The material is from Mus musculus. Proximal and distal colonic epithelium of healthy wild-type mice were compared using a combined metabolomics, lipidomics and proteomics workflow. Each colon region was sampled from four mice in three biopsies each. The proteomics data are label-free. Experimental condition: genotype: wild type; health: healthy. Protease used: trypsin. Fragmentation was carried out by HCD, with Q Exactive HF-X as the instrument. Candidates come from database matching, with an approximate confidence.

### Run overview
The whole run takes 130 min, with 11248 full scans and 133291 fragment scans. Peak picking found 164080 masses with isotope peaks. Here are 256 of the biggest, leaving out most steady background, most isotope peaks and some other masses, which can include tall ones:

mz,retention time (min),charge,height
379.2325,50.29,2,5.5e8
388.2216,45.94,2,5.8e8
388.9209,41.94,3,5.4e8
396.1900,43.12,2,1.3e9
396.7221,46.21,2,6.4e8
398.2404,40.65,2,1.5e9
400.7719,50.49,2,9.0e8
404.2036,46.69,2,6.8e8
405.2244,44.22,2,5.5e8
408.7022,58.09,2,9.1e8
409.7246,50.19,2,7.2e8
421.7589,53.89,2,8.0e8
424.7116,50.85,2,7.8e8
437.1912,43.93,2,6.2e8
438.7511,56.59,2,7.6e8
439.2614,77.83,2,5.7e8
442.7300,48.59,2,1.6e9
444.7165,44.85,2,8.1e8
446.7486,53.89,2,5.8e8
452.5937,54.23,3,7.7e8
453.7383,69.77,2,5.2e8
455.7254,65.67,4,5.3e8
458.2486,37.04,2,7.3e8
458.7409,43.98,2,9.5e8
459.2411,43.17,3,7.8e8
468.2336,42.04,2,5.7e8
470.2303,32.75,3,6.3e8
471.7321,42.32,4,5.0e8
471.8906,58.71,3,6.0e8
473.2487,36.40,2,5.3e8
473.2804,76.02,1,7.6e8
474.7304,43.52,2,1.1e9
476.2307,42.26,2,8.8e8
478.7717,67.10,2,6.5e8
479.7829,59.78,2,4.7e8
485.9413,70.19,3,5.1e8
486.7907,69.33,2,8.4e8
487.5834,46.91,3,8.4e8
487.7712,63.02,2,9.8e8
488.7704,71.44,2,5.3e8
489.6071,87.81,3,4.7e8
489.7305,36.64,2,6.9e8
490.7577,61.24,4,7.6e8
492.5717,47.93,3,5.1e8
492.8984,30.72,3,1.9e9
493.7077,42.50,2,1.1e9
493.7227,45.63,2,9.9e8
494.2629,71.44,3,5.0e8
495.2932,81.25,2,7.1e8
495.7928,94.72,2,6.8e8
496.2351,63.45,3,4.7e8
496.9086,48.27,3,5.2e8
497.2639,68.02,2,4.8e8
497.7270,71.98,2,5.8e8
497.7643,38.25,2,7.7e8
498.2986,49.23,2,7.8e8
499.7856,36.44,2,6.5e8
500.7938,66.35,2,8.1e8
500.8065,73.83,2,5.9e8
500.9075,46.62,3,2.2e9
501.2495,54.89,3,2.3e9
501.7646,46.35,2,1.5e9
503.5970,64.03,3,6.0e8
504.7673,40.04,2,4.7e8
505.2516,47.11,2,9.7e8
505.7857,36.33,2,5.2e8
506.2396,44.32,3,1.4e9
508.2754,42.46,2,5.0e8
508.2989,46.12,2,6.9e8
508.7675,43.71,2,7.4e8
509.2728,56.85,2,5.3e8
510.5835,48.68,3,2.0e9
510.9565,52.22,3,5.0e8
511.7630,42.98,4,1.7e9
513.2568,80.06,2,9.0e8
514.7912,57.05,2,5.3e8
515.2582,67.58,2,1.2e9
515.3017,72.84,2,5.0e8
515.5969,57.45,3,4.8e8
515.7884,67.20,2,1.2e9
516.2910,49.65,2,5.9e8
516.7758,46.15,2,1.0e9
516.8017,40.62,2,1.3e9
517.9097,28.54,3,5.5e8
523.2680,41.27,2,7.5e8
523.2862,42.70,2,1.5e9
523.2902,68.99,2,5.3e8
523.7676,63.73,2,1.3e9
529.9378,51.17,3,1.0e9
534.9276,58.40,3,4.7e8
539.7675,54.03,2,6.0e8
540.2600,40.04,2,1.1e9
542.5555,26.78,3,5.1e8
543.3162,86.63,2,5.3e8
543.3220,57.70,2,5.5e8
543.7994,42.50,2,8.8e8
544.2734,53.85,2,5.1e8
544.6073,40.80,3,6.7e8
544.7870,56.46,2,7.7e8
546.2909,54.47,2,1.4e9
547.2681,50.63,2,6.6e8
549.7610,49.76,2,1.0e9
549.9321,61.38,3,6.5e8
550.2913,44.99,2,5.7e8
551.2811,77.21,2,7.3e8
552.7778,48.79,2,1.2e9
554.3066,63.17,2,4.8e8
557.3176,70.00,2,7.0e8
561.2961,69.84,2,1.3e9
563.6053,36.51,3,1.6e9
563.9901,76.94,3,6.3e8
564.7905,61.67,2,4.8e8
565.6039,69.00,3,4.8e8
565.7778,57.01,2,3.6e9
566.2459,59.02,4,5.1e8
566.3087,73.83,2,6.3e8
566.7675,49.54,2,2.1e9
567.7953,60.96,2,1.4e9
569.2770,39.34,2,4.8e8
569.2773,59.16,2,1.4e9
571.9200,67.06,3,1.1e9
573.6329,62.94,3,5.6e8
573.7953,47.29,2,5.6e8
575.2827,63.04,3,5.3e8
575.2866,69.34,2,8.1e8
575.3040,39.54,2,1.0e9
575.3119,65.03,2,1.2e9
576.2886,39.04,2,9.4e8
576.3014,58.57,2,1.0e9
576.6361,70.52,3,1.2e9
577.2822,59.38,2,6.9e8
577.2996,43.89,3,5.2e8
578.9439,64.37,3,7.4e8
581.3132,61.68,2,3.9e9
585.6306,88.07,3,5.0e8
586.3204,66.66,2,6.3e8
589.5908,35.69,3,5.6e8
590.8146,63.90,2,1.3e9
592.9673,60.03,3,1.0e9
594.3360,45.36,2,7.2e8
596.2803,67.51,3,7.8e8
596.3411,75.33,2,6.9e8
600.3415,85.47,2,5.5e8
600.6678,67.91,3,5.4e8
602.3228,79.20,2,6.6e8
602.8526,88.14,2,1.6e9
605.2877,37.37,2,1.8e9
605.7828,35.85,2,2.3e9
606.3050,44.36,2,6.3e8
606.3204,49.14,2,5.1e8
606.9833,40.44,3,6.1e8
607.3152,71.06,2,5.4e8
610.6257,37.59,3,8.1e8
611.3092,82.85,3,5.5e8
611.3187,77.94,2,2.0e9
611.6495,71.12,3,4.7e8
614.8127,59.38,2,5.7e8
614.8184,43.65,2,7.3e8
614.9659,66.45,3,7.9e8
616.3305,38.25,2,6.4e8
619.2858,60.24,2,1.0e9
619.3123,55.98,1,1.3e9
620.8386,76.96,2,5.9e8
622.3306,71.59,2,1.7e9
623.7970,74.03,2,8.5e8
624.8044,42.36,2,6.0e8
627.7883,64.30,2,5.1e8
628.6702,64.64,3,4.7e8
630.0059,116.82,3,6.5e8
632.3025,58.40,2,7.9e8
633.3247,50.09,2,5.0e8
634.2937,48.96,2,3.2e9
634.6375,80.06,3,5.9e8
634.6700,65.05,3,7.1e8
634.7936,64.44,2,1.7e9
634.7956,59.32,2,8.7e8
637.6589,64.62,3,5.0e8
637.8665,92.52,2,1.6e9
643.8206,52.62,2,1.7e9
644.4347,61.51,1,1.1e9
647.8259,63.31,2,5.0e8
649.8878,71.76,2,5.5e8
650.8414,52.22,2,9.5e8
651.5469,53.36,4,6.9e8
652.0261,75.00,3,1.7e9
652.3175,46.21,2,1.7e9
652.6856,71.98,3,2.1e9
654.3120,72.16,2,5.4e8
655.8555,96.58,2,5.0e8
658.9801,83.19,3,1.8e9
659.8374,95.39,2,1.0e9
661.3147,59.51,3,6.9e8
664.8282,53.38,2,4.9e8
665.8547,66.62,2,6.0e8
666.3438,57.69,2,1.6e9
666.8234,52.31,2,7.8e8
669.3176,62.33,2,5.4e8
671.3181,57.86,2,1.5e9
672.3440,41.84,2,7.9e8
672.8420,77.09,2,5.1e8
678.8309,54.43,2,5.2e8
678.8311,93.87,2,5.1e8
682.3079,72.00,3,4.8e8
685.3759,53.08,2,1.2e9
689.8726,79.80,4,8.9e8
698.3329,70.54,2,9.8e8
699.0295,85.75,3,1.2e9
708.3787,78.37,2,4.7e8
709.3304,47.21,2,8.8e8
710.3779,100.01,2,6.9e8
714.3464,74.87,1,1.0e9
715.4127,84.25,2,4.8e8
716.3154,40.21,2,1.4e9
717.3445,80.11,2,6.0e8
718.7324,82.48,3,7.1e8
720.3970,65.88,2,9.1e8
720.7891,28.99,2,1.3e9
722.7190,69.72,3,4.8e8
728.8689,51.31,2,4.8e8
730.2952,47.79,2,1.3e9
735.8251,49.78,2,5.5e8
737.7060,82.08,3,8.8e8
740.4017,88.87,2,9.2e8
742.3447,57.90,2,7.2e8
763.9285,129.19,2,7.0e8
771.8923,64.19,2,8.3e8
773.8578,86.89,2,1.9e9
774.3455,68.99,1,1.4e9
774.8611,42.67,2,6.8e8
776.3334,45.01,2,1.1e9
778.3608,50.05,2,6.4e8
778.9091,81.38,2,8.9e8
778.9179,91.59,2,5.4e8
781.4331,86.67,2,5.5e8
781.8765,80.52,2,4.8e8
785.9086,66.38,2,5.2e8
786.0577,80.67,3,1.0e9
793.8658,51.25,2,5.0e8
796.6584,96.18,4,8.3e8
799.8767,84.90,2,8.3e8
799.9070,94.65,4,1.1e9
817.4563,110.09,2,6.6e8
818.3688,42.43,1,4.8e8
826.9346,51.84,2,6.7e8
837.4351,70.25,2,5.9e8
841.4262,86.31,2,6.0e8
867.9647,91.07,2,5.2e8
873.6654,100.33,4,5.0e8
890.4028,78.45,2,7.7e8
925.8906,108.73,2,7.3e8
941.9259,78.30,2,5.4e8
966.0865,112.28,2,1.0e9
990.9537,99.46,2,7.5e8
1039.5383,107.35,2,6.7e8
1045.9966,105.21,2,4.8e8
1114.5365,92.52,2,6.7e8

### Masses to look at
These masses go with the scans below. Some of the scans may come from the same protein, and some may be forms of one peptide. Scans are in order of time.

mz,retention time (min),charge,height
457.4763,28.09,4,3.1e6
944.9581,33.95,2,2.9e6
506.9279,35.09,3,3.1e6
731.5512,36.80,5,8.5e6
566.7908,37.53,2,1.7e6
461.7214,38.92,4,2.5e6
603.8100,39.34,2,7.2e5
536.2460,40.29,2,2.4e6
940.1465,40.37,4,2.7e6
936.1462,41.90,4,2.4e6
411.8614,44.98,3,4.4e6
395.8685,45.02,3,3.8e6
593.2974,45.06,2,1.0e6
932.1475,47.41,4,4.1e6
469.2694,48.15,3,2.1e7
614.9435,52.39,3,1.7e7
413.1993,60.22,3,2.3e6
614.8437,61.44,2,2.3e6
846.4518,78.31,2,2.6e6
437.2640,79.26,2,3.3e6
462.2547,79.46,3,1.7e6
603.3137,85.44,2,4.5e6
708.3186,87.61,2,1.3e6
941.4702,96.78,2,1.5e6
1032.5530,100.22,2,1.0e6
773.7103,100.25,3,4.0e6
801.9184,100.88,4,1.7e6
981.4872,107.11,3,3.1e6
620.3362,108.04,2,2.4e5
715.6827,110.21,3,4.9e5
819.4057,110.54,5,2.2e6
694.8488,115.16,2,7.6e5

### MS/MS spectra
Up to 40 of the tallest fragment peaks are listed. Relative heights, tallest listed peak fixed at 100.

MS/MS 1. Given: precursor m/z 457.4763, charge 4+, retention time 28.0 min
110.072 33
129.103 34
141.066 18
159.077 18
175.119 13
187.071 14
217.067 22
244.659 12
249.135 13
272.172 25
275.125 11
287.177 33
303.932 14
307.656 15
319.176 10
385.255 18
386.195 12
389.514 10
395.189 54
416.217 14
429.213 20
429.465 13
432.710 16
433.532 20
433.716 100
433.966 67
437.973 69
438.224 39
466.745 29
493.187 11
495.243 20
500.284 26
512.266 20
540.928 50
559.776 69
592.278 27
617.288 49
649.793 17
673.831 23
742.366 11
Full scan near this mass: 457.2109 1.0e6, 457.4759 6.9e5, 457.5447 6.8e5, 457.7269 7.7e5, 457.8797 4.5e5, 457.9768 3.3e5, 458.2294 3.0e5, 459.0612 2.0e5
Possible sequences: {"LHERTHTGEKPYAC[+57.0215]K": "outside chance"}
What each peak is: 319.176 (b5²⁺), 438.224 (b7²⁺), 466.745 (b8²⁺), 129.103 (y1-H2O), 110.072 (immonium H)

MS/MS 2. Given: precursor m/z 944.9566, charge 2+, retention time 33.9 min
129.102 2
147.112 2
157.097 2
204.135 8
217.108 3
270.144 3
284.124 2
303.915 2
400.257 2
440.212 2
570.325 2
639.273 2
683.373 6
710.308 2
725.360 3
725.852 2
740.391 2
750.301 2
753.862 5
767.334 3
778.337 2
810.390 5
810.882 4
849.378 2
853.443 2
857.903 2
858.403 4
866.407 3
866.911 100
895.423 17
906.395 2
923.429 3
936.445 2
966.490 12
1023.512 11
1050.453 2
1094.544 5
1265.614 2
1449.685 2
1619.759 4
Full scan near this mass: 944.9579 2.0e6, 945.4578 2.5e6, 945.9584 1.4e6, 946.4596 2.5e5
Possible sequences: {"VGP[+15.9949]P[+15.9949]GPSGNAGP[+15.9949]P[+15.9949]GP[+15.9949]P[+15.9949]GPVGK": "favoured"}
What each peak is: 147.112 (y1), 204.135 (y2), 400.257 (y4), 570.325 (y6), 683.373 (y7), 740.391 (y8), 853.443 (y9), 966.490 (y10), 1023.512 (y11), 1094.544 (y12), 1265.614 (y14), 1449.685 (y16), 725.360 (y16²⁺), 753.862 (y17²⁺), 1619.759 (y18), 810.390 (y18²⁺), 866.911 (y19²⁺), 895.423 (y20²⁺), 157.097 (b2), 270.144 (b3), 440.212 (b5), 866.407 (b10), 923.429 (b11), 857.903 (y19-H2O²⁺), 858.403 (y19-NH3²⁺), 778.337 (b9-NH3), 849.378 (b10-NH3), 906.395 (b11-NH3), 129.102 (a2), 936.445 (precursor-NH3²⁺), 284.124 (int(GP[+15.9949]P[+15.9949]))

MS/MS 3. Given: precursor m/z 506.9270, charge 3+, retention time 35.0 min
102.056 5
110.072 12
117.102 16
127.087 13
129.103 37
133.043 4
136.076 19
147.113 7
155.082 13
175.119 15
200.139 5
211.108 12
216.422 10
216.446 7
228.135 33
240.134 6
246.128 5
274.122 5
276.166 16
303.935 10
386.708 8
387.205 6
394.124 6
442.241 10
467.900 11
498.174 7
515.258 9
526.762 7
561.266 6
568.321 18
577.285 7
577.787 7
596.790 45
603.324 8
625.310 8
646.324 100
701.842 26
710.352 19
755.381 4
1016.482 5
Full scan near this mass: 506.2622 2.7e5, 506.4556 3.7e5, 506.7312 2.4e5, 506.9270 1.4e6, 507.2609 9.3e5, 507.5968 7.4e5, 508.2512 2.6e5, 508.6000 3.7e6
Possible sequences: {"VQVYQEPNRETR": "secure"}
What each peak is: 175.119 (y1), 276.166 (y2), 386.708 (y6²⁺), 515.258 (y8²⁺), 596.790 (y9²⁺), 646.324 (y10²⁺), 710.352 (y11²⁺), 228.135 (b2), 755.381 (y6-NH3), 701.842 (y11-NH3²⁺), 211.108 (b2-NH3), 200.139 (a2), 102.056 (immonium E), 136.076 (immonium Y)

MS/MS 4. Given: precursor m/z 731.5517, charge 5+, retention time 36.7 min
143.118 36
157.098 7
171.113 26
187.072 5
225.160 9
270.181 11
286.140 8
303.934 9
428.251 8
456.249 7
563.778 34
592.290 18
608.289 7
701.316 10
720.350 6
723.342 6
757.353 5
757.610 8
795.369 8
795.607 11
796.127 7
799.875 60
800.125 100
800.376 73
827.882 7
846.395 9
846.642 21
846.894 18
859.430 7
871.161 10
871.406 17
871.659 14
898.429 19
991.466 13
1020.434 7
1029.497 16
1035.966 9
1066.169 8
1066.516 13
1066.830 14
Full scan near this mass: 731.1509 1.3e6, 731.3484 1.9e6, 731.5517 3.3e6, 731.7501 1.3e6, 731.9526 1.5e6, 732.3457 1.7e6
Possible sequences: {"GEIKLC[+57.0215]DFGVSGQLIDSMANSFVGTRSYMSPER picked at isotope +2": "uncertain"}
What each peak is: 563.778 (y9²⁺), 592.290 (y10²⁺), 187.072 (b2), 428.251 (b4)

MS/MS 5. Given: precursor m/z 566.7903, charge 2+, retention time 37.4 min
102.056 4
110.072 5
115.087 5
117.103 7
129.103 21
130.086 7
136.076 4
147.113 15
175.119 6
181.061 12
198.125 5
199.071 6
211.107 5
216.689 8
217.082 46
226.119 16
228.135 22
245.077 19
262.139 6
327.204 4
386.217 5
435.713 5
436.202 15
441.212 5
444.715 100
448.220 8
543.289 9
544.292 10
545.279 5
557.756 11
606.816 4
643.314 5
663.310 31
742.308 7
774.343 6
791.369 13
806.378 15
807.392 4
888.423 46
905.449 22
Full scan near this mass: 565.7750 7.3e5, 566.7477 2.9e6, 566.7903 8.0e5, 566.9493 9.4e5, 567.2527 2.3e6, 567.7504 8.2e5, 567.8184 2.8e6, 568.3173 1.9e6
Possible sequences: {"VQVYQEPNR": "secure"}
What each peak is: 175.119 (y1), 386.217 (y3), 643.314 (y5), 806.378 (y6), 905.449 (y7), 228.135 (b2), 327.204 (b3), 888.423 (y7-NH3), 444.715 (y7-NH3²⁺), 211.107 (b2-NH3), 102.056 (immonium E), 136.076 (immonium Y)

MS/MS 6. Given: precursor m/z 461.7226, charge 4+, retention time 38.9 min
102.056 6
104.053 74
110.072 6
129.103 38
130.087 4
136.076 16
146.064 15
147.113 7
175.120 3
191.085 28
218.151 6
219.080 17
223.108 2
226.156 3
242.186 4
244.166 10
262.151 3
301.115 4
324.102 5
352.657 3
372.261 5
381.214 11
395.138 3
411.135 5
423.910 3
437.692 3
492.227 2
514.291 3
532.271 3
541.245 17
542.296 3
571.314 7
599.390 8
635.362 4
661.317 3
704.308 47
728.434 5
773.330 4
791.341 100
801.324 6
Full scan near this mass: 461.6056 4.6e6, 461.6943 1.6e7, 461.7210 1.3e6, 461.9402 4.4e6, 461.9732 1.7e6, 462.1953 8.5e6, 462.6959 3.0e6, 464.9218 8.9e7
Possible sequences: {"HNQELHSHLSEEIDR": "favoured"}
What each peak is: 175.120 (y1), 532.271 (y4), 661.317 (y5), 492.227 (b8²⁺), 102.056 (immonium E), 110.072 (immonium H)
Probable co-eluting peptide: LKNGELENIKPK, charge 3, m/z 461.61; its peaks: 147.113 (y1), 242.186 (b2), 244.166 (y2), 372.261 (y3), 542.296 (b5), 599.390 (y5), 728.434 (y6)

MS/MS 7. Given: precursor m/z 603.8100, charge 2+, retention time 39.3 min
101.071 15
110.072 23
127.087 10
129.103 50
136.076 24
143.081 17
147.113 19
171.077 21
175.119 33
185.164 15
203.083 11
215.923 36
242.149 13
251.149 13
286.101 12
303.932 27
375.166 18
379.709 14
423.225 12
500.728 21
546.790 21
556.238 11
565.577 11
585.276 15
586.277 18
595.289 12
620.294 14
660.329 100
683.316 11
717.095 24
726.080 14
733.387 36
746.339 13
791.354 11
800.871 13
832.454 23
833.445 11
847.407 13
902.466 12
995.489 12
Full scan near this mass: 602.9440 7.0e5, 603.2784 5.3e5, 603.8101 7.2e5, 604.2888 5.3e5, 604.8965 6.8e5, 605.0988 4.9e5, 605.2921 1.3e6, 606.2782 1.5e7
Possible sequences: {"NPYVLSDKDR": "probable"}
What each peak is: 175.119 (y1), 620.294 (y5), 733.387 (y6), 832.454 (y7), 546.790 (y9²⁺), 375.166 (b3), 595.289 (precursor-NH3²⁺), 136.076 (immonium Y)

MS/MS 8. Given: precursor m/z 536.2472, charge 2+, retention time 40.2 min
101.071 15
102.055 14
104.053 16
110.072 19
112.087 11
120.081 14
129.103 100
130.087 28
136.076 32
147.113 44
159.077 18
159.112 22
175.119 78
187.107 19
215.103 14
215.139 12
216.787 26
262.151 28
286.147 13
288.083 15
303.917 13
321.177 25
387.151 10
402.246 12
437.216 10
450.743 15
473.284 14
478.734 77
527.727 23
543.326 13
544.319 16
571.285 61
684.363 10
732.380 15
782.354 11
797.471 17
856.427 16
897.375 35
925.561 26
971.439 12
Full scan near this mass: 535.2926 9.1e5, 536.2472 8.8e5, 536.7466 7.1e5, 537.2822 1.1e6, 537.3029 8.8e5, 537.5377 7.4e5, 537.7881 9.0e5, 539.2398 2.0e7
Possible sequences: {"DAYREFDR": "probable"}
What each peak is: 175.119 (y1), 437.216 (y3), 478.734 (y7²⁺), 782.354 (b6), 897.375 (b7), 159.077 (a2), 102.055 (immonium E), 112.087 (immonium R-NH3), 120.081 (immonium F), 136.076 (immonium Y)

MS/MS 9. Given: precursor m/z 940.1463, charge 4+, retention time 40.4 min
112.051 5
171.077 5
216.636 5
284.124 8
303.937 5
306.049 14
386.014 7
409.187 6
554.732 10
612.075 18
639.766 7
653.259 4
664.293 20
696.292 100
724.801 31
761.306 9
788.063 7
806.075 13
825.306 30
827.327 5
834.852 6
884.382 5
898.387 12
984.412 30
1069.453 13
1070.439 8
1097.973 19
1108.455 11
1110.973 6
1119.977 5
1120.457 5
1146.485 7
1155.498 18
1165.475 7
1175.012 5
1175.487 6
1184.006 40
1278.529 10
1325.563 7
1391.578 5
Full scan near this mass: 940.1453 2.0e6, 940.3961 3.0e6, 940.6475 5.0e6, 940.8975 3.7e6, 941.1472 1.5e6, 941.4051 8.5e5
Possible sequences: {"GDP[+15.9949]GFQGAHGEP[+15.9949]GSRGEP[+15.9949]GEP[+15.9949]GTAGP[+15.9949]P[+15.9949]GPSVGDEDSM[+15.9949]R": "outside chance"}
What each peak is: 409.187 (y3), 653.259 (y5), 825.306 (y7), 1108.455 (y10), 554.732 (y10²⁺), 1165.475 (y11), 1278.529 (y12), 639.766 (y12²⁺), 1391.578 (y13), 696.292 (y13²⁺), 724.801 (y14²⁺), 1069.453 (b11), 834.852 (b17²⁺), 984.412 (b20²⁺), 1119.977 (b23²⁺), 1155.498 (b24²⁺), 1184.006 (b25²⁺), 1325.563 (b28²⁺), 761.306 (y7-CH4SO), 664.293 (y13-CH4SO²⁺), 1110.973 (b23-H2O²⁺), 1146.485 (b24-H2O²⁺), 1175.012 (b25-H2O²⁺), 1175.487 (b25-NH3²⁺), 171.077 (int(P[+15.9949]G)), 284.124 (int(GP[+15.9949]P[+15.9949]))

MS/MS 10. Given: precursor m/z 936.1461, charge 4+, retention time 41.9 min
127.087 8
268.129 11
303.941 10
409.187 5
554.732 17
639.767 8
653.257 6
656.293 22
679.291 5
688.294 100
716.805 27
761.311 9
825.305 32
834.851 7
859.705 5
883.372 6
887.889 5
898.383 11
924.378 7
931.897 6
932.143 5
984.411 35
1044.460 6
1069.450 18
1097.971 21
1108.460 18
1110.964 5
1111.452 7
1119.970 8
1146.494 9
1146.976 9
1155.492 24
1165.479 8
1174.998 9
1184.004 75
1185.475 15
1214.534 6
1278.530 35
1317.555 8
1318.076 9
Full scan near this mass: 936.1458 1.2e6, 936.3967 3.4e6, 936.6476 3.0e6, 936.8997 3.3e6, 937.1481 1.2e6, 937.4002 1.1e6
Possible sequences: {"GDP[+15.9949]GFQGAHGEP[+15.9949]GSRGEP[+15.9949]GEP[+15.9949]GTAGPP[+15.9949]GPSVGDEDSM[+15.9949]R": "outside chance"}
What each peak is: 409.187 (y3), 653.257 (y5), 825.305 (y7), 924.378 (y8), 1108.460 (y10), 554.732 (y10²⁺), 1165.479 (y11), 1278.530 (y12), 639.767 (y12²⁺), 688.294 (y13²⁺), 716.805 (y14²⁺), 887.889 (y18²⁺), 883.372 (b9), 834.851 (b17²⁺), 984.411 (b20²⁺), 1119.970 (b23²⁺), 1155.492 (b24²⁺), 1184.004 (b25²⁺), 859.705 (b27³⁺), 1317.555 (b28²⁺), 761.311 (y7-CH4SO), 1044.460 (y10-CH4SO), 1214.534 (y12-CH4SO), 656.293 (y13-CH4SO²⁺), 679.291 (y13-H2O²⁺), 1110.964 (b23-H2O²⁺), 1111.452 (b23-NH3²⁺), 1146.494 (b24-H2O²⁺), 1146.976 (b24-NH3²⁺), 1174.998 (b25-H2O²⁺), 931.897 (precursor-NH3⁴⁺), 268.129 (int(GPP[+15.9949])), 932.143 (precursor-NH3⁴⁺ M+1)

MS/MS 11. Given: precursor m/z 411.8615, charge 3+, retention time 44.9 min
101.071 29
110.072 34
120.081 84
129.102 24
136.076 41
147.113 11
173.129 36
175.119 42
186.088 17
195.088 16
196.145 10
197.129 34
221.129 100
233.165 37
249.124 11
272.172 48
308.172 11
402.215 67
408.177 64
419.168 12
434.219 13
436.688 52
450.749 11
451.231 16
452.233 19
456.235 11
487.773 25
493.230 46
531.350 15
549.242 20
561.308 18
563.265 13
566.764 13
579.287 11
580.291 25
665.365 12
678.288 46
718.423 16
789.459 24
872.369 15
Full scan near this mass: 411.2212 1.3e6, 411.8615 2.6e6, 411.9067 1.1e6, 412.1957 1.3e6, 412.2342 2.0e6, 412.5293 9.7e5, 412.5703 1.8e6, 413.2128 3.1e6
Possible sequences: {"TFLGHEDC[+57.0215]VR": "secure"}
What each peak is: 175.119 (y1), 434.219 (y3), 549.242 (y4), 678.288 (y5), 408.177 (y6²⁺), 872.369 (y7), 436.688 (y7²⁺), 493.230 (y8²⁺), 566.764 (y9²⁺), 249.124 (b2), 221.129 (a2), 195.088 (int(GH)), 308.172 (int(LGH)), 110.072 (immonium H), 120.081 (immonium F)

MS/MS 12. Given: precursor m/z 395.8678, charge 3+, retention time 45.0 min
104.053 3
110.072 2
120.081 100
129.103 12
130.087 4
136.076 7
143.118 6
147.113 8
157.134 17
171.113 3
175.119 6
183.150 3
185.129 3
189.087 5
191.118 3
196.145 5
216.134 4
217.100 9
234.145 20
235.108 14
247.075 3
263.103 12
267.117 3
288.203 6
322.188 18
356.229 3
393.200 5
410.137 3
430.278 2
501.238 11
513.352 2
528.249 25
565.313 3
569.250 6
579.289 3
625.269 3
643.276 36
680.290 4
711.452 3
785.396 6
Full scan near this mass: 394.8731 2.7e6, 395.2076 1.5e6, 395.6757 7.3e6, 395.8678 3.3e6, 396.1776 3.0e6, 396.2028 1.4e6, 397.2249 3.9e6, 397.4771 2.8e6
Possible sequences: {"AISEGYKDFR": "secure"}
What each peak is: 175.119 (y1), 322.188 (y2), 565.313 (y4), 785.396 (y6), 393.200 (y6²⁺), 501.238 (y8²⁺), 185.129 (b2), 157.134 (a2), 235.108 (int(DF-CO)), 263.103 (int(DF)), 120.081 (immonium F), 136.076 (immonium Y)

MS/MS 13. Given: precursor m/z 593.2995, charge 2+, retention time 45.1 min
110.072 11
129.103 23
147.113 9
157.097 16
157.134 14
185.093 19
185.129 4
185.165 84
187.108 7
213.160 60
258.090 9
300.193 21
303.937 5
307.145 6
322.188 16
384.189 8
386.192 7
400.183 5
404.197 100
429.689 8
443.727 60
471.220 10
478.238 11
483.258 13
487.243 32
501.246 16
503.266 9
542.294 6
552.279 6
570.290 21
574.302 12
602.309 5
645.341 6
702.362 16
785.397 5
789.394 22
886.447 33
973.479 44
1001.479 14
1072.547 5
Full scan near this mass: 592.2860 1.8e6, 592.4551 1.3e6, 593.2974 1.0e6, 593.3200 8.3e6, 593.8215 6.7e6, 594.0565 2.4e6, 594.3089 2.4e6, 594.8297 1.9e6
Same neutral mass as scan 12, in a different charge state and at about the same time. Shared peaks include that scan's b2, y2, y6 and y8²⁺.
Possible sequences: {"AISEGYKDFR": "probable"}
What each peak is: 322.188 (y2), 785.397 (y6), 1001.479 (y8), 501.246 (y8²⁺), 185.129 (b2), 157.134 (a2)

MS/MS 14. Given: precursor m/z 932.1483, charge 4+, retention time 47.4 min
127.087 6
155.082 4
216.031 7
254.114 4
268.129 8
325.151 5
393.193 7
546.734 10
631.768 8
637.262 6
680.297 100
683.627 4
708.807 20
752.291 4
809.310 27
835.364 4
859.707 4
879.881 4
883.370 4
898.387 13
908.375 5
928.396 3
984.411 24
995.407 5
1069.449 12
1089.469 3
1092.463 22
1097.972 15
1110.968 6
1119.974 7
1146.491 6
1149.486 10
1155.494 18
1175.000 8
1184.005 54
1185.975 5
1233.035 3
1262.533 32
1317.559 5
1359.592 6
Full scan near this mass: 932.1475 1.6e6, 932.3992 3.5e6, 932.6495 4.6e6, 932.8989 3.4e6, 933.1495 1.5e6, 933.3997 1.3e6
Possible sequences: {"GDP[+15.9949]GFQGAHGEP[+15.9949]GSRGEP[+15.9949]GEP[+15.9949]GTAGPP[+15.9949]GPSVGDEDSMR": "outside chance"}
What each peak is: 393.193 (y3), 637.262 (y5), 752.291 (y6), 809.310 (y7), 908.375 (y8), 995.407 (y9), 1092.463 (y10), 546.734 (y10²⁺), 1149.486 (y11), 1262.533 (y12), 631.768 (y12²⁺), 1359.592 (y13), 680.297 (y13²⁺), 708.807 (y14²⁺), 879.881 (y18²⁺), 883.370 (b9), 1069.449 (b11), 984.411 (b20²⁺), 1119.974 (b23²⁺), 1155.494 (b24²⁺), 1184.005 (b25²⁺), 859.707 (b27³⁺), 1317.559 (b28²⁺), 1110.968 (b23-H2O²⁺), 1146.491 (b24-H2O²⁺), 1175.000 (b25-H2O²⁺), 127.087 (int(GP-CO)), 155.082 (int(GP)), 268.129 (int(GPP[+15.9949])), 325.151 (int(GPP[+15.9949]G))

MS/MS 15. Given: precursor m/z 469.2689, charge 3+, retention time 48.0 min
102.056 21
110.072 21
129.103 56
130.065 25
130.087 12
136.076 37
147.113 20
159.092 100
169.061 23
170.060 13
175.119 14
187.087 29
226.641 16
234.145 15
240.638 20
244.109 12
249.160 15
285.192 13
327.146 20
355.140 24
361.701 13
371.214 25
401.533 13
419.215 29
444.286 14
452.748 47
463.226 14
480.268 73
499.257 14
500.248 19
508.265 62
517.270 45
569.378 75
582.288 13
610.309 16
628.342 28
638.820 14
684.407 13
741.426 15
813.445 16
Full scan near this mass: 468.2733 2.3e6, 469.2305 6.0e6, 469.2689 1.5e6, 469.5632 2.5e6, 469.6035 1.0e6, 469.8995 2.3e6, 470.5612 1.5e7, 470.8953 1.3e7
Possible sequences: {"RVSHIEDPALIR": "probable"}
What each peak is: 175.119 (y1), 569.378 (y5), 285.192 (y5²⁺), 684.407 (y6), 813.445 (y7), 480.268 (b4), 240.638 (b4²⁺), 361.701 (b6²⁺), 419.215 (b7²⁺), 102.056 (immonium E), 110.072 (immonium H)

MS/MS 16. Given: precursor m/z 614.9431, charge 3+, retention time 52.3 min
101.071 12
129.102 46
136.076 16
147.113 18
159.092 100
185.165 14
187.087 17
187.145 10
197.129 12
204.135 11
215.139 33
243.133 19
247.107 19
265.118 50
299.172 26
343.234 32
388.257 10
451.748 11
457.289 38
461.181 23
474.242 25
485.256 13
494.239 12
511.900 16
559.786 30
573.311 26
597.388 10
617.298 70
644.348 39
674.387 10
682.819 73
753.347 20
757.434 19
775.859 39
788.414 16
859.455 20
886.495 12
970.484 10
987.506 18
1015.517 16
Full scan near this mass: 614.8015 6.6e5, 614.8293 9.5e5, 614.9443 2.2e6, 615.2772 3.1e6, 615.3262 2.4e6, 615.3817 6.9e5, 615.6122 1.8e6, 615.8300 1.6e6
Possible sequences: {"EYWMDSEGEMKPGRK": "secure"}
What each peak is: 147.113 (y1), 457.289 (y4), 451.748 (y8²⁺), 559.786 (y10²⁺), 617.298 (y11²⁺), 682.819 (y12²⁺), 775.859 (y13²⁺), 129.102 (y1-H2O), 461.181 (b3-H2O), 265.118 (a2), 136.076 (immonium Y), 159.092 (immonium W)
Probable co-eluting peptide: LTEELAVANNR, charge 2, m/z 615.33; its peaks: 215.139 (b2), 474.242 (y4), 573.311 (y5), 644.348 (y6), 757.434 (y7), 1015.517 (y9)

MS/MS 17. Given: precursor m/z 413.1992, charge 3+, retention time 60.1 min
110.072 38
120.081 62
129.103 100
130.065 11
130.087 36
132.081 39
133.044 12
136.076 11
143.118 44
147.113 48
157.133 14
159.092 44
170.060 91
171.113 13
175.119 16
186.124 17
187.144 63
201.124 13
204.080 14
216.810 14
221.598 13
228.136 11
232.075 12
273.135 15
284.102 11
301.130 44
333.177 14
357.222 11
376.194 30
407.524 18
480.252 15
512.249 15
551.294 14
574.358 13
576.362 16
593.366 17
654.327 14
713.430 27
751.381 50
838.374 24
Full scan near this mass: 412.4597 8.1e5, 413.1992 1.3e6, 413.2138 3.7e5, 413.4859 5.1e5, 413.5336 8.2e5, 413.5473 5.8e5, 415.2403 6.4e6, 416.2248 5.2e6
Possible sequences: {"WYHPTC[+57.0215]FVK": "probable"}
What each peak is: 147.113 (y1), 654.327 (y5), 751.381 (y6), 376.194 (y6²⁺), 129.103 (y1-H2O), 130.087 (y1-NH3), 407.524 (precursor-NH3³⁺), 110.072 (immonium H), 120.081 (immonium F), 133.044 (immonium C(cam)), 136.076 (immonium Y), 159.092 (immonium W)

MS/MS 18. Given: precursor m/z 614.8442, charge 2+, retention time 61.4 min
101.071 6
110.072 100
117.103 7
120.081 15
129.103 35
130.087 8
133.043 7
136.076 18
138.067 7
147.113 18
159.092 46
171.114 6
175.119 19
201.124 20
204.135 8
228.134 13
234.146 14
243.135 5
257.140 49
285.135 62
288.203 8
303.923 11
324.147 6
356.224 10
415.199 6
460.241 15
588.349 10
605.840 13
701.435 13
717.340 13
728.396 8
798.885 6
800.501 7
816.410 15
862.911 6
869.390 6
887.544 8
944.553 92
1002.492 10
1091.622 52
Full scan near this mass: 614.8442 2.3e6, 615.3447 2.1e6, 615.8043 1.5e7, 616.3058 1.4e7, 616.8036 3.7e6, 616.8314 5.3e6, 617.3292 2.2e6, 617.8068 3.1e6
Possible sequences: {"HFGSVIAQTIR": "secure"}
What each peak is: 175.119 (y1), 288.203 (y2), 588.349 (y5), 701.435 (y6), 800.501 (y7), 944.553 (y9), 1091.622 (y10), 285.135 (b2), 324.147 (b3-H2O), 257.140 (a2), 605.840 (precursor-H2O²⁺), 101.071 (immonium Q), 110.072 (immonium H), 120.081 (immonium F)
Probable co-eluting peptide: DIWVQEPESK, charge 2, m/z 615.81; its peaks: 147.113 (y1), 234.146 (y2), 415.199 (b3), 460.241 (y4), 717.340 (y6), 816.410 (y7), 1002.492 (y8)

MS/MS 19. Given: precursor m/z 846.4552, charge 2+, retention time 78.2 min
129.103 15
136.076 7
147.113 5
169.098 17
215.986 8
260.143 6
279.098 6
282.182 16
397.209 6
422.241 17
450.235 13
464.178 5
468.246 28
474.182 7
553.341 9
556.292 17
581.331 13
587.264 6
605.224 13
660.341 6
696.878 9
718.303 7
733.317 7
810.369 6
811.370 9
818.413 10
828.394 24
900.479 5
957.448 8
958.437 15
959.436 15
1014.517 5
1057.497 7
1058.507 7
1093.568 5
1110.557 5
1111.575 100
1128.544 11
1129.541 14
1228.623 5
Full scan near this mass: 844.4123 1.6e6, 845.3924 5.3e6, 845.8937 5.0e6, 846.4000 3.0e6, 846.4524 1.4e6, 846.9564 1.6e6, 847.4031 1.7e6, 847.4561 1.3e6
Possible sequences: {"ADLPALPGGPAGGTGELAK": "probable"}
What each peak is: 147.113 (y1), 900.479 (y10), 1014.517 (y12), 1111.575 (y13), 556.292 (y13²⁺), 696.878 (y16²⁺), 397.209 (b4), 468.246 (b5), 581.331 (b6), 129.103 (y1-H2O), 1093.568 (y13-H2O), 450.235 (b5-H2O), 169.098 (int(PA)), 282.182 (int(LPA))

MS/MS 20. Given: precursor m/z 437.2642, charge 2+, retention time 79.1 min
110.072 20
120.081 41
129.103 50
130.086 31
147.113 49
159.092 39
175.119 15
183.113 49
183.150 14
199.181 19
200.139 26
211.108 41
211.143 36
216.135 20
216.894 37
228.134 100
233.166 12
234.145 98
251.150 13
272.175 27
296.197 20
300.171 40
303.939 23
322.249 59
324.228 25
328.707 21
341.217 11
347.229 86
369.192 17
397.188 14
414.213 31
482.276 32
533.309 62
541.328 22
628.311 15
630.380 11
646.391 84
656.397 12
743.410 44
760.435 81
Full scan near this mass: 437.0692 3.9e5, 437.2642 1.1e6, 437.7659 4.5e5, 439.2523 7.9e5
Possible sequences: {"LNLWISK": "secure"}
What each peak is: 147.113 (y1), 234.145 (y2), 347.229 (y3), 533.309 (y4), 646.391 (y5), 760.435 (y6), 228.134 (b2), 341.217 (b3), 129.103 (y1-H2O), 130.086 (y1-NH3), 216.135 (y2-H2O), 743.410 (y6-NH3), 211.108 (b2-NH3), 200.139 (a2), 272.175 (int(LW-CO)), 300.171 (int(LW)), 414.213 (int(NLW)), 159.092 (immonium W)

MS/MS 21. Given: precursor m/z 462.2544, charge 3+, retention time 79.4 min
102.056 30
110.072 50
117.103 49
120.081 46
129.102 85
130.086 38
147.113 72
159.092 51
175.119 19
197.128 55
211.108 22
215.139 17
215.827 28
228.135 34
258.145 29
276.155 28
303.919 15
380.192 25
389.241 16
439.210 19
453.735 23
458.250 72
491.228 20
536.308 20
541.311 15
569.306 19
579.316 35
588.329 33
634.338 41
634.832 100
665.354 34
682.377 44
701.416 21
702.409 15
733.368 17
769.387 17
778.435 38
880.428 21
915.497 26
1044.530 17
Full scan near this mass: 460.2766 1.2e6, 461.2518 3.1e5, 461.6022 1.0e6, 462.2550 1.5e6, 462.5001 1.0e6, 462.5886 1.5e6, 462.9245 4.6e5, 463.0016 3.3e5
Possible sequences: {"VQLEHLEFLEK": "secure"}
What each peak is: 147.113 (y1), 276.155 (y2), 389.241 (y3), 536.308 (y4), 665.354 (y5), 778.435 (y6), 915.497 (y7), 458.250 (y7²⁺), 1044.530 (y8), 579.316 (y9²⁺), 228.135 (b2), 129.102 (y1-H2O), 130.086 (y1-NH3), 258.145 (y2-H2O), 634.338 (y10-H2O²⁺), 634.832 (y10-NH3²⁺), 211.108 (b2-NH3), 380.192 (int(LEH)), 102.056 (immonium E), 110.072 (immonium H), 120.081 (immonium F)

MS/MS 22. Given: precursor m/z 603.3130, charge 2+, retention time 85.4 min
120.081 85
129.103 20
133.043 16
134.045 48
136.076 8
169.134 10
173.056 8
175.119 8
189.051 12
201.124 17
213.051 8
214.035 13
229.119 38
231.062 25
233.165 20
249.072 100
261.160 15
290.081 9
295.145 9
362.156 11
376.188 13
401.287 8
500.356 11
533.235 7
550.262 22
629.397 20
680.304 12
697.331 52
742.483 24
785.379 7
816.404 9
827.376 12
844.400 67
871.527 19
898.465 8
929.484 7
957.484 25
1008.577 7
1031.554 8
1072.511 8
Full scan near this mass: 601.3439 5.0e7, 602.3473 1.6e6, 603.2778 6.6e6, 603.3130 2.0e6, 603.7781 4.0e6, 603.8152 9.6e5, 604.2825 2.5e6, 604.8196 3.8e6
Possible sequences: {"SSC[+57.0215]ELEVLLR": "probable"}
What each peak is: 175.119 (y1), 401.287 (y3), 500.356 (y4), 629.397 (y5), 742.483 (y6), 871.527 (y7), 1031.554 (y8), 133.043 (immonium C(cam))
Probable co-eluting peptide: KSGNYFFLDD, charge 2, m/z 603.28; its peaks: 134.045 (y1), 249.072 (y2), 362.156 (y3), 550.262 (b5), 697.331 (b6), 844.400 (b7), 957.484 (b8), 1072.511 (b9)

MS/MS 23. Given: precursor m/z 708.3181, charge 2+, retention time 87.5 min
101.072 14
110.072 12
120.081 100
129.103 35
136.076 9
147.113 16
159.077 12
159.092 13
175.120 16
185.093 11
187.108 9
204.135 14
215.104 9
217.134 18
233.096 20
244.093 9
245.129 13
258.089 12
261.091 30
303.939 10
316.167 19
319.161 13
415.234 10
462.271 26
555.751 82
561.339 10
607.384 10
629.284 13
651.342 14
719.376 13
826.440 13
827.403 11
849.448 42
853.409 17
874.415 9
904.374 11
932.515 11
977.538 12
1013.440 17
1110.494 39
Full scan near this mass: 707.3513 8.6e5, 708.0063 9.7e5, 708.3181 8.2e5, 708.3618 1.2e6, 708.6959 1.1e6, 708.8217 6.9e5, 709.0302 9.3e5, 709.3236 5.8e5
Possible sequences: {"SAFPC[+57.0215]FDEPAFK": "secure"}
What each peak is: 147.113 (y1), 462.271 (y4), 853.409 (y7), 1013.440 (y8), 1110.494 (y9), 555.751 (y9²⁺), 629.284 (y10²⁺), 159.077 (b2), 129.103 (y1-H2O), 217.134 (int(FP-CO)), 245.129 (int(FP)), 258.089 (int(PC[+57.0215])), 316.167 (int(AFP)), 120.081 (immonium F)

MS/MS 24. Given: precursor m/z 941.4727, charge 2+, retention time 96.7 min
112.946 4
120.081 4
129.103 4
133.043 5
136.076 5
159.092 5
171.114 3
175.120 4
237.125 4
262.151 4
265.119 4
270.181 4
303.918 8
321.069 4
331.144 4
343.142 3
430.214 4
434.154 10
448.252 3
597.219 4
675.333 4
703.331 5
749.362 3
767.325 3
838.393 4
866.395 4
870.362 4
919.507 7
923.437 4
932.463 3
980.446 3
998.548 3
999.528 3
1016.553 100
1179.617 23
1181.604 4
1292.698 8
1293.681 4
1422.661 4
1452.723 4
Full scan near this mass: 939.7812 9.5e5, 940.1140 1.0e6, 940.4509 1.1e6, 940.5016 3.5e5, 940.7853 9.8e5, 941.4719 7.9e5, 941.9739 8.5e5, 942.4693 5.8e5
Possible sequences: {"GLVC[+57.0215]C[+57.0215]LYPPGAFVSVSR": "secure"}
What each peak is: 175.120 (y1), 262.151 (y2), 448.252 (y4), 919.507 (y9), 1016.553 (y10), 1179.617 (y11), 1292.698 (y12), 1452.723 (y13), 171.114 (b2), 270.181 (b3), 430.214 (b4), 703.331 (b6), 866.395 (b7), 998.548 (y10-H2O), 999.528 (y10-NH3), 675.333 (a6), 838.393 (a7), 932.463 (precursor-H2O²⁺), 321.069 (int(C[+57.0215]C[+57.0215])), 434.154 (int(C[+57.0215]C[+57.0215]L)), 597.219 (int(C[+57.0215]C[+57.0215]LY)), 120.081 (immonium F), 133.043 (immonium C(cam)), 136.076 (immonium Y)

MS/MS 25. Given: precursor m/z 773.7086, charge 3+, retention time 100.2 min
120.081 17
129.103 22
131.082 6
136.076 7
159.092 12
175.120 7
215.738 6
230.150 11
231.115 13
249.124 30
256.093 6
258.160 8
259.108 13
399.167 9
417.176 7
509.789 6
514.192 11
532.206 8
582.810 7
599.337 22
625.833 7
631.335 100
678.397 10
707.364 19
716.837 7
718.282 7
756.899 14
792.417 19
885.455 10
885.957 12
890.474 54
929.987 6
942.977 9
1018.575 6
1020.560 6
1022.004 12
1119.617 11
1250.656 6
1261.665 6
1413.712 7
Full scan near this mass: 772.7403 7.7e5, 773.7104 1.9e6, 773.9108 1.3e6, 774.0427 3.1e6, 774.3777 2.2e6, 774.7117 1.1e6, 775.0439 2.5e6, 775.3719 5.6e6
Possible sequences: {"EFGTDWAVYMTKPDGTFVVR": "secure"}
What each peak is: 175.120 (y1), 678.397 (y6), 890.474 (y8), 1018.575 (y9), 509.789 (y9²⁺), 1119.617 (y10), 1250.656 (y11), 625.833 (y11²⁺), 1413.712 (y12), 707.364 (y12²⁺), 756.899 (y13²⁺), 792.417 (y14²⁺), 885.455 (y15²⁺), 942.977 (y16²⁺), 1022.004 (y18²⁺), 259.108 (b2-H2O), 417.176 (b4-H2O), 532.206 (b5-H2O), 718.282 (b6-H2O), 249.124 (a2), 230.150 (int(TK)), 120.081 (immonium F), 136.076 (immonium Y), 159.092 (immonium W), 885.957 (y15²⁺ M+1)

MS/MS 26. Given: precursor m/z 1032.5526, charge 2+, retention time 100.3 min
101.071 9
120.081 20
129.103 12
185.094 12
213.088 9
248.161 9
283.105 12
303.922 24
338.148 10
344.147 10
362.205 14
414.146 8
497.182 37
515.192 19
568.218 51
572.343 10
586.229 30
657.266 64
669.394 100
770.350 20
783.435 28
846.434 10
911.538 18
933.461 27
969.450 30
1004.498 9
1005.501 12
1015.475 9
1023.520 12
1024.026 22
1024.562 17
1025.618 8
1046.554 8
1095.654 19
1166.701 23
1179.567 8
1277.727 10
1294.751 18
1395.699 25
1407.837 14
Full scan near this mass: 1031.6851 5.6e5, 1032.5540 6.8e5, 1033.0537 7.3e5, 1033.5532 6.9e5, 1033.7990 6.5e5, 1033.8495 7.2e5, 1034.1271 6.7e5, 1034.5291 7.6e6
Possible sequences: {"[-17.0265]-QGNMTAALQAALKNPPINTK": "secure"}
What each peak is: 248.161 (y2), 362.205 (y3), 572.343 (y5), 669.394 (y6), 783.435 (y7), 911.538 (y8), 1095.654 (y10), 1166.701 (y11), 1294.751 (y12), 1407.837 (y13), 283.105 (b3), 414.146 (b4), 515.192 (b5), 586.229 (b6), 657.266 (b7), 770.350 (b8), 969.450 (b10), 1395.699 (b14), 129.103 (y1-H2O), 1277.727 (y12-NH3), 497.182 (b5-H2O), 568.218 (b6-H2O), 1024.026 (precursor-NH3²⁺), 101.071 (immonium Q)

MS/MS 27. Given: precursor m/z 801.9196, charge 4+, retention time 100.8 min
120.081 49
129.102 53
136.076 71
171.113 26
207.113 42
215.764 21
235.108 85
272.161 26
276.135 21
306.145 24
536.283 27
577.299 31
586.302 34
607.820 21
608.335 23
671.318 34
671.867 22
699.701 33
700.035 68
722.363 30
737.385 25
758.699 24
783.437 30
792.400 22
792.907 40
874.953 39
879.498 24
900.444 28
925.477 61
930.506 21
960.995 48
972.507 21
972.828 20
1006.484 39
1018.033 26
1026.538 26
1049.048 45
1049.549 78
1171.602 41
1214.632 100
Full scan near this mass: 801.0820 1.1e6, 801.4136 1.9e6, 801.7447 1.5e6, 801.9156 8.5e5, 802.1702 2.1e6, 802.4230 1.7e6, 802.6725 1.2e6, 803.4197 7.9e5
Possible sequences: {"IGTPPKEGVYELATFQMKPGGPALWGNAFK": "probable"}
What each peak is: 536.283 (y5), 722.363 (y6), 1214.632 (y12), 607.820 (y12²⁺), 671.867 (y13²⁺), 737.385 (y14²⁺), 874.953 (y16²⁺), 925.477 (y17²⁺), 960.995 (y18²⁺), 171.113 (b2), 272.161 (b3), 879.498 (b9), 1171.602 (b11), 586.302 (b11²⁺), 129.102 (y1-H2O), 792.907 (y15-NH3²⁺), 577.299 (b11-H2O²⁺), 276.135 (int(FQ)), 120.081 (immonium F), 136.076 (immonium Y)

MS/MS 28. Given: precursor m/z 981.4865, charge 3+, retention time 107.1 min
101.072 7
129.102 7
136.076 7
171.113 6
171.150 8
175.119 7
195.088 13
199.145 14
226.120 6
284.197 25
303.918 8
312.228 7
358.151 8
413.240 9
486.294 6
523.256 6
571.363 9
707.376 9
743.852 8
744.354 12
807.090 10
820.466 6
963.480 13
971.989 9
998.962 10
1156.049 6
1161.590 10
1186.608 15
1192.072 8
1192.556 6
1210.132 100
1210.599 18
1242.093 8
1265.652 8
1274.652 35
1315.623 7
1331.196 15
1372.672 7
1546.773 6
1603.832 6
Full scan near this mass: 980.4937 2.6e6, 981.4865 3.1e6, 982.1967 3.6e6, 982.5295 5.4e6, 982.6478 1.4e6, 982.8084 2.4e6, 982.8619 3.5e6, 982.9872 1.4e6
Possible sequences: {"VVIFTANSLGGSESYLHAVQSNVDMFR picked at isotope +1": "uncertain"}
What each peak is: 175.119 (y1), 998.962 (y18²⁺), 1156.049 (y21²⁺), 1242.093 (y23²⁺), 1315.623 (y24²⁺), 199.145 (b2), 312.228 (b3), 171.150 (a2), 101.072 (immonium Q), 136.076 (immonium Y)

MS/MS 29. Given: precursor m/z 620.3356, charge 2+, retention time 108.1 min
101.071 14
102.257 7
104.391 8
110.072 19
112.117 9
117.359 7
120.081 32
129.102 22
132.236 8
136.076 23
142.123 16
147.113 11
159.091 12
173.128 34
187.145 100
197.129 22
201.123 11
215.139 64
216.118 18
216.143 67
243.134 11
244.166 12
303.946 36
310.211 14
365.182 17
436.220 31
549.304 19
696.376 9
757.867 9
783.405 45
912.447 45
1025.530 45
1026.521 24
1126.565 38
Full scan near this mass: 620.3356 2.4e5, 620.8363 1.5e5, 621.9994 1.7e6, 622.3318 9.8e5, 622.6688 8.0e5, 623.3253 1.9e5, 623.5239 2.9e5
Possible sequences: {"ITLESFLAW[+31.9898]K": "probable"}
What each peak is: 147.113 (y1), 365.182 (y2), 436.220 (y3), 549.304 (y4), 696.376 (y5), 783.405 (y6), 912.447 (y7), 1025.530 (y8), 215.139 (b2), 129.102 (y1-H2O), 197.129 (b2-H2O), 310.211 (b3-H2O), 187.145 (a2), 243.134 (int(LE)), 120.081 (immonium F), 159.091 (immonium W)

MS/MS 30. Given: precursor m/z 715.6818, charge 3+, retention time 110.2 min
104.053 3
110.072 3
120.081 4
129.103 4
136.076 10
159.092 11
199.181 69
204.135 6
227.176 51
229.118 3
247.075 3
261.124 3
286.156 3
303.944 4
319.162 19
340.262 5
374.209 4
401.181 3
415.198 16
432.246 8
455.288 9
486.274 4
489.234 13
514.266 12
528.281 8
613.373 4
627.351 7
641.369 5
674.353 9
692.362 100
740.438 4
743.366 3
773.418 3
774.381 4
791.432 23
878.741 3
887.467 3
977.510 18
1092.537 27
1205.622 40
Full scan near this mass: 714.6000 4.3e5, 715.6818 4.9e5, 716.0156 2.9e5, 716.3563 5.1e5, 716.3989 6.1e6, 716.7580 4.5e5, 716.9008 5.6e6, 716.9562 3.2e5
Possible sequences: {"MDYYNALNLYMHQVLTR": "uncertain", "PSNGNGTGLKM[+15.9949]TSSGHVRNSK": "outside chance"}
More than one peptide fits the precursor and some of the fragments.
What each peak is, taking the likeliest candidate: 247.075 (b2), 104.053 (immonium M), 110.072 (immonium H), 136.076 (immonium Y)

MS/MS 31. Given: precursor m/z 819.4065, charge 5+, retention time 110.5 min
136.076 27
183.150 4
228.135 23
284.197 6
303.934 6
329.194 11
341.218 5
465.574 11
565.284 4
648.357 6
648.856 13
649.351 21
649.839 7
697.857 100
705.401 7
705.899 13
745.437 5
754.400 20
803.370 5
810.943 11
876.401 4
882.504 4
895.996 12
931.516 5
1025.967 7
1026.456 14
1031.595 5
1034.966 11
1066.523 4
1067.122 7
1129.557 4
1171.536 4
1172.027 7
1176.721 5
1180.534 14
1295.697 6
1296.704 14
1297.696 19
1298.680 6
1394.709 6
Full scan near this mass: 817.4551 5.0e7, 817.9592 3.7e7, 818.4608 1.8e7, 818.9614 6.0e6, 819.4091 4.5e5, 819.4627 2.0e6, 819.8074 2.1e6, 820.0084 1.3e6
Possible sequences: {"QHEDFVWLHDTLTETTDYAGLIIPPAPTKPDFDGPR": "probable"}
What each peak is: 329.194 (y3), 803.370 (y7), 1129.557 (y10), 565.284 (y10²⁺), 1394.709 (y13), 697.857 (y13²⁺), 465.574 (y13³⁺), 754.400 (y14²⁺), 810.943 (y15²⁺), 895.996 (y17²⁺), 931.516 (y18²⁺), 876.401 (b14²⁺), 1034.966 (b17²⁺), 1180.534 (b20²⁺), 1025.967 (b17-H2O²⁺), 1026.456 (b17-NH3²⁺), 284.197 (int(GLI)), 136.076 (immonium Y)

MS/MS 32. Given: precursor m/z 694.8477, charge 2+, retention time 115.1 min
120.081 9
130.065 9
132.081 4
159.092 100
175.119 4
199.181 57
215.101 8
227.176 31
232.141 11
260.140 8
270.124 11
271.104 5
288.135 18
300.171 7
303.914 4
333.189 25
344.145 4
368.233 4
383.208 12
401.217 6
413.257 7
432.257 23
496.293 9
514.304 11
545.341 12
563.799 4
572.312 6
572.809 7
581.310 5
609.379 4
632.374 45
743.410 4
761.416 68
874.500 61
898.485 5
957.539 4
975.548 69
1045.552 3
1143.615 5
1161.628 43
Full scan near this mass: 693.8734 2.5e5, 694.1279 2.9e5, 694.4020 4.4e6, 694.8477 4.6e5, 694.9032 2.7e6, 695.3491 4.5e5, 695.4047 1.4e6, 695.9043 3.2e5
Possible sequences: {"VDEFGFFLTWK": "probable"}
What each peak is: 333.189 (y2), 898.485 (y7), 1045.552 (y8), 215.101 (b2), 344.145 (b3), 383.208 (int(LTW-H2O)), 401.217 (int(LTW)), 120.081 (immonium F), 159.092 (immonium W)
Probable co-eluting peptide: LLWTLESLVTGR, charge 2, m/z 694.41; its peaks: 175.119 (y1), 227.176 (b2), 232.141 (y2), 413.257 (b3), 432.257 (y4), 514.304 (b4), 545.341 (y5), 632.374 (y6), 761.416 (y7), 874.500 (y8), 975.548 (y9), 1161.628 (y10)

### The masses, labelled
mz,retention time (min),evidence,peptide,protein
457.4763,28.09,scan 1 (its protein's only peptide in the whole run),LHERTHTGEKPYAC[+57.0215]K (only a guess),"Zfp788, if the peptide is right (rests on one peptide)"
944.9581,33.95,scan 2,VGP[+15.9949]P[+15.9949]GPSGNAGP[+15.9949]P[+15.9949]GP[+15.9949]P[+15.9949]GPVGK (uncertain),"Col1a1, if the peptide is right"
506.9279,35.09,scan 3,VQVYQEPNRETR,Prpsap2
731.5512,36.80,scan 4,GEIKLC[+57.0215]DFGVSGQLIDSMANSFVGTRSYMSPER picked at isotope +2 (only a guess),"Map2k1 (or a close relative), if the peptide is right"
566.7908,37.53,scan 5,VQVYQEPNR,Prpsap2
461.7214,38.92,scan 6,HNQELHSHLSEEIDR (uncertain),"Triobp, if the peptide is right"
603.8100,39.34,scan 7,NPYVLSDKDR,Lnpep
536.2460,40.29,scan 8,DAYREFDR,Arhgap1
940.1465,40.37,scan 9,GDP[+15.9949]GFQGAHGEP[+15.9949]GSRGEP[+15.9949]GEP[+15.9949]GTAGP[+15.9949]P[+15.9949]GPSVGDEDSM[+15.9949]R (only a guess),"Col4a2, if the peptide is right"
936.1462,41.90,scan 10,GDP[+15.9949]GFQGAHGEP[+15.9949]GSRGEP[+15.9949]GEP[+15.9949]GTAGPP[+15.9949]GPSVGDEDSM[+15.9949]R (only a guess),"Col4a2, if the peptide is right"
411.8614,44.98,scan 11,TFLGHEDC[+57.0215]VR,Plaa
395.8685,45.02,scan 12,AISEGYKDFR,Cda
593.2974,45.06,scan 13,AISEGYKDFR,Cda
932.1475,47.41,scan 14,GDP[+15.9949]GFQGAHGEP[+15.9949]GSRGEP[+15.9949]GEP[+15.9949]GTAGPP[+15.9949]GPSVGDEDSMR (only a guess),"Col4a2, if the peptide is right"
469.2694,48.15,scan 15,RVSHIEDPALIR,Ndufb4
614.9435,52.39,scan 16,EYWMDSEGEMKPGRK,Sub1
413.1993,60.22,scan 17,WYHPTC[+57.0215]FVK,Parp1
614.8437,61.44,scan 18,HFGSVIAQTIR,Faf1
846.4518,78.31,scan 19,ADLPALPGGPAGGTGELAK,Endog
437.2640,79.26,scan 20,LNLWISK,Lad1
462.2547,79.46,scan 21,VQLEHLEFLEK,Plcb4
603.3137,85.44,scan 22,SSC[+57.0215]ELEVLLR,Triobp
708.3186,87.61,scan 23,SAFPC[+57.0215]FDEPAFK,Lnpep
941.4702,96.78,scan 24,GLVC[+57.0215]C[+57.0215]LYPPGAFVSVSR,Plaa
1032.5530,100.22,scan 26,[-17.0265]-QGNMTAALQAALKNPPINTK,Arpc5
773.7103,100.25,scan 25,EFGTDWAVYMTKPDGTFVVR,Cda
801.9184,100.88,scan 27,IGTPPKEGVYELATFQMKPGGPALWGNAFK,Nipsnap3b
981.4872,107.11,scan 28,VVIFTANSLGGSESYLHAVQSNVDMFR picked at isotope +1 (uncertain),"Uevld, if the peptide is right"
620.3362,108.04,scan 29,ITLESFLAW[+31.9898]K,Zc3h15
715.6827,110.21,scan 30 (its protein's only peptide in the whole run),MDYYNALNLYMHQVLTR (only a guess),"Fbxo21, if the peptide is right (rests on one peptide)"
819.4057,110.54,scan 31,QHEDFVWLHDTLTETTDYAGLIIPPAPTKPDFDGPR,Snx5
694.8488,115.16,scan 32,VDEFGFFLTWK,Plcb4

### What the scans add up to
- Scans 3 and 5: 2 peptides of Phosphoribosyl pyrophosphate synthase-associated protein 2 (Prpsap2, Q8R574). These scans cover residues 49-60 of its 369 residues.
- Scans 7 and 23: 2 peptides of Leucyl-cystinyl aminopeptidase (Lnpep, Q8C129). These scans cover residues 301-312 and 719-728 of its 1025 residues.
- Scans 11 and 24: 2 peptides of Phospholipase A-2-activating protein (Plaa, P27612). These scans cover residues 23-39 and 186-195 of its 794 residues.
- Scans 12, 13 and 25: 2 peptides of Cytidine deaminase (Cda, P56389). These scans cover residues 74-83 and 108-127 of its 146 residues.
- Scans 21 and 32: 2 peptides of 1-phosphatidylinositol 4,5-bisphosphate phosphodiesterase (Plcb4, Q91UZ1). These scans cover residues 41-51 and 1139-1149 of its 1175 residues.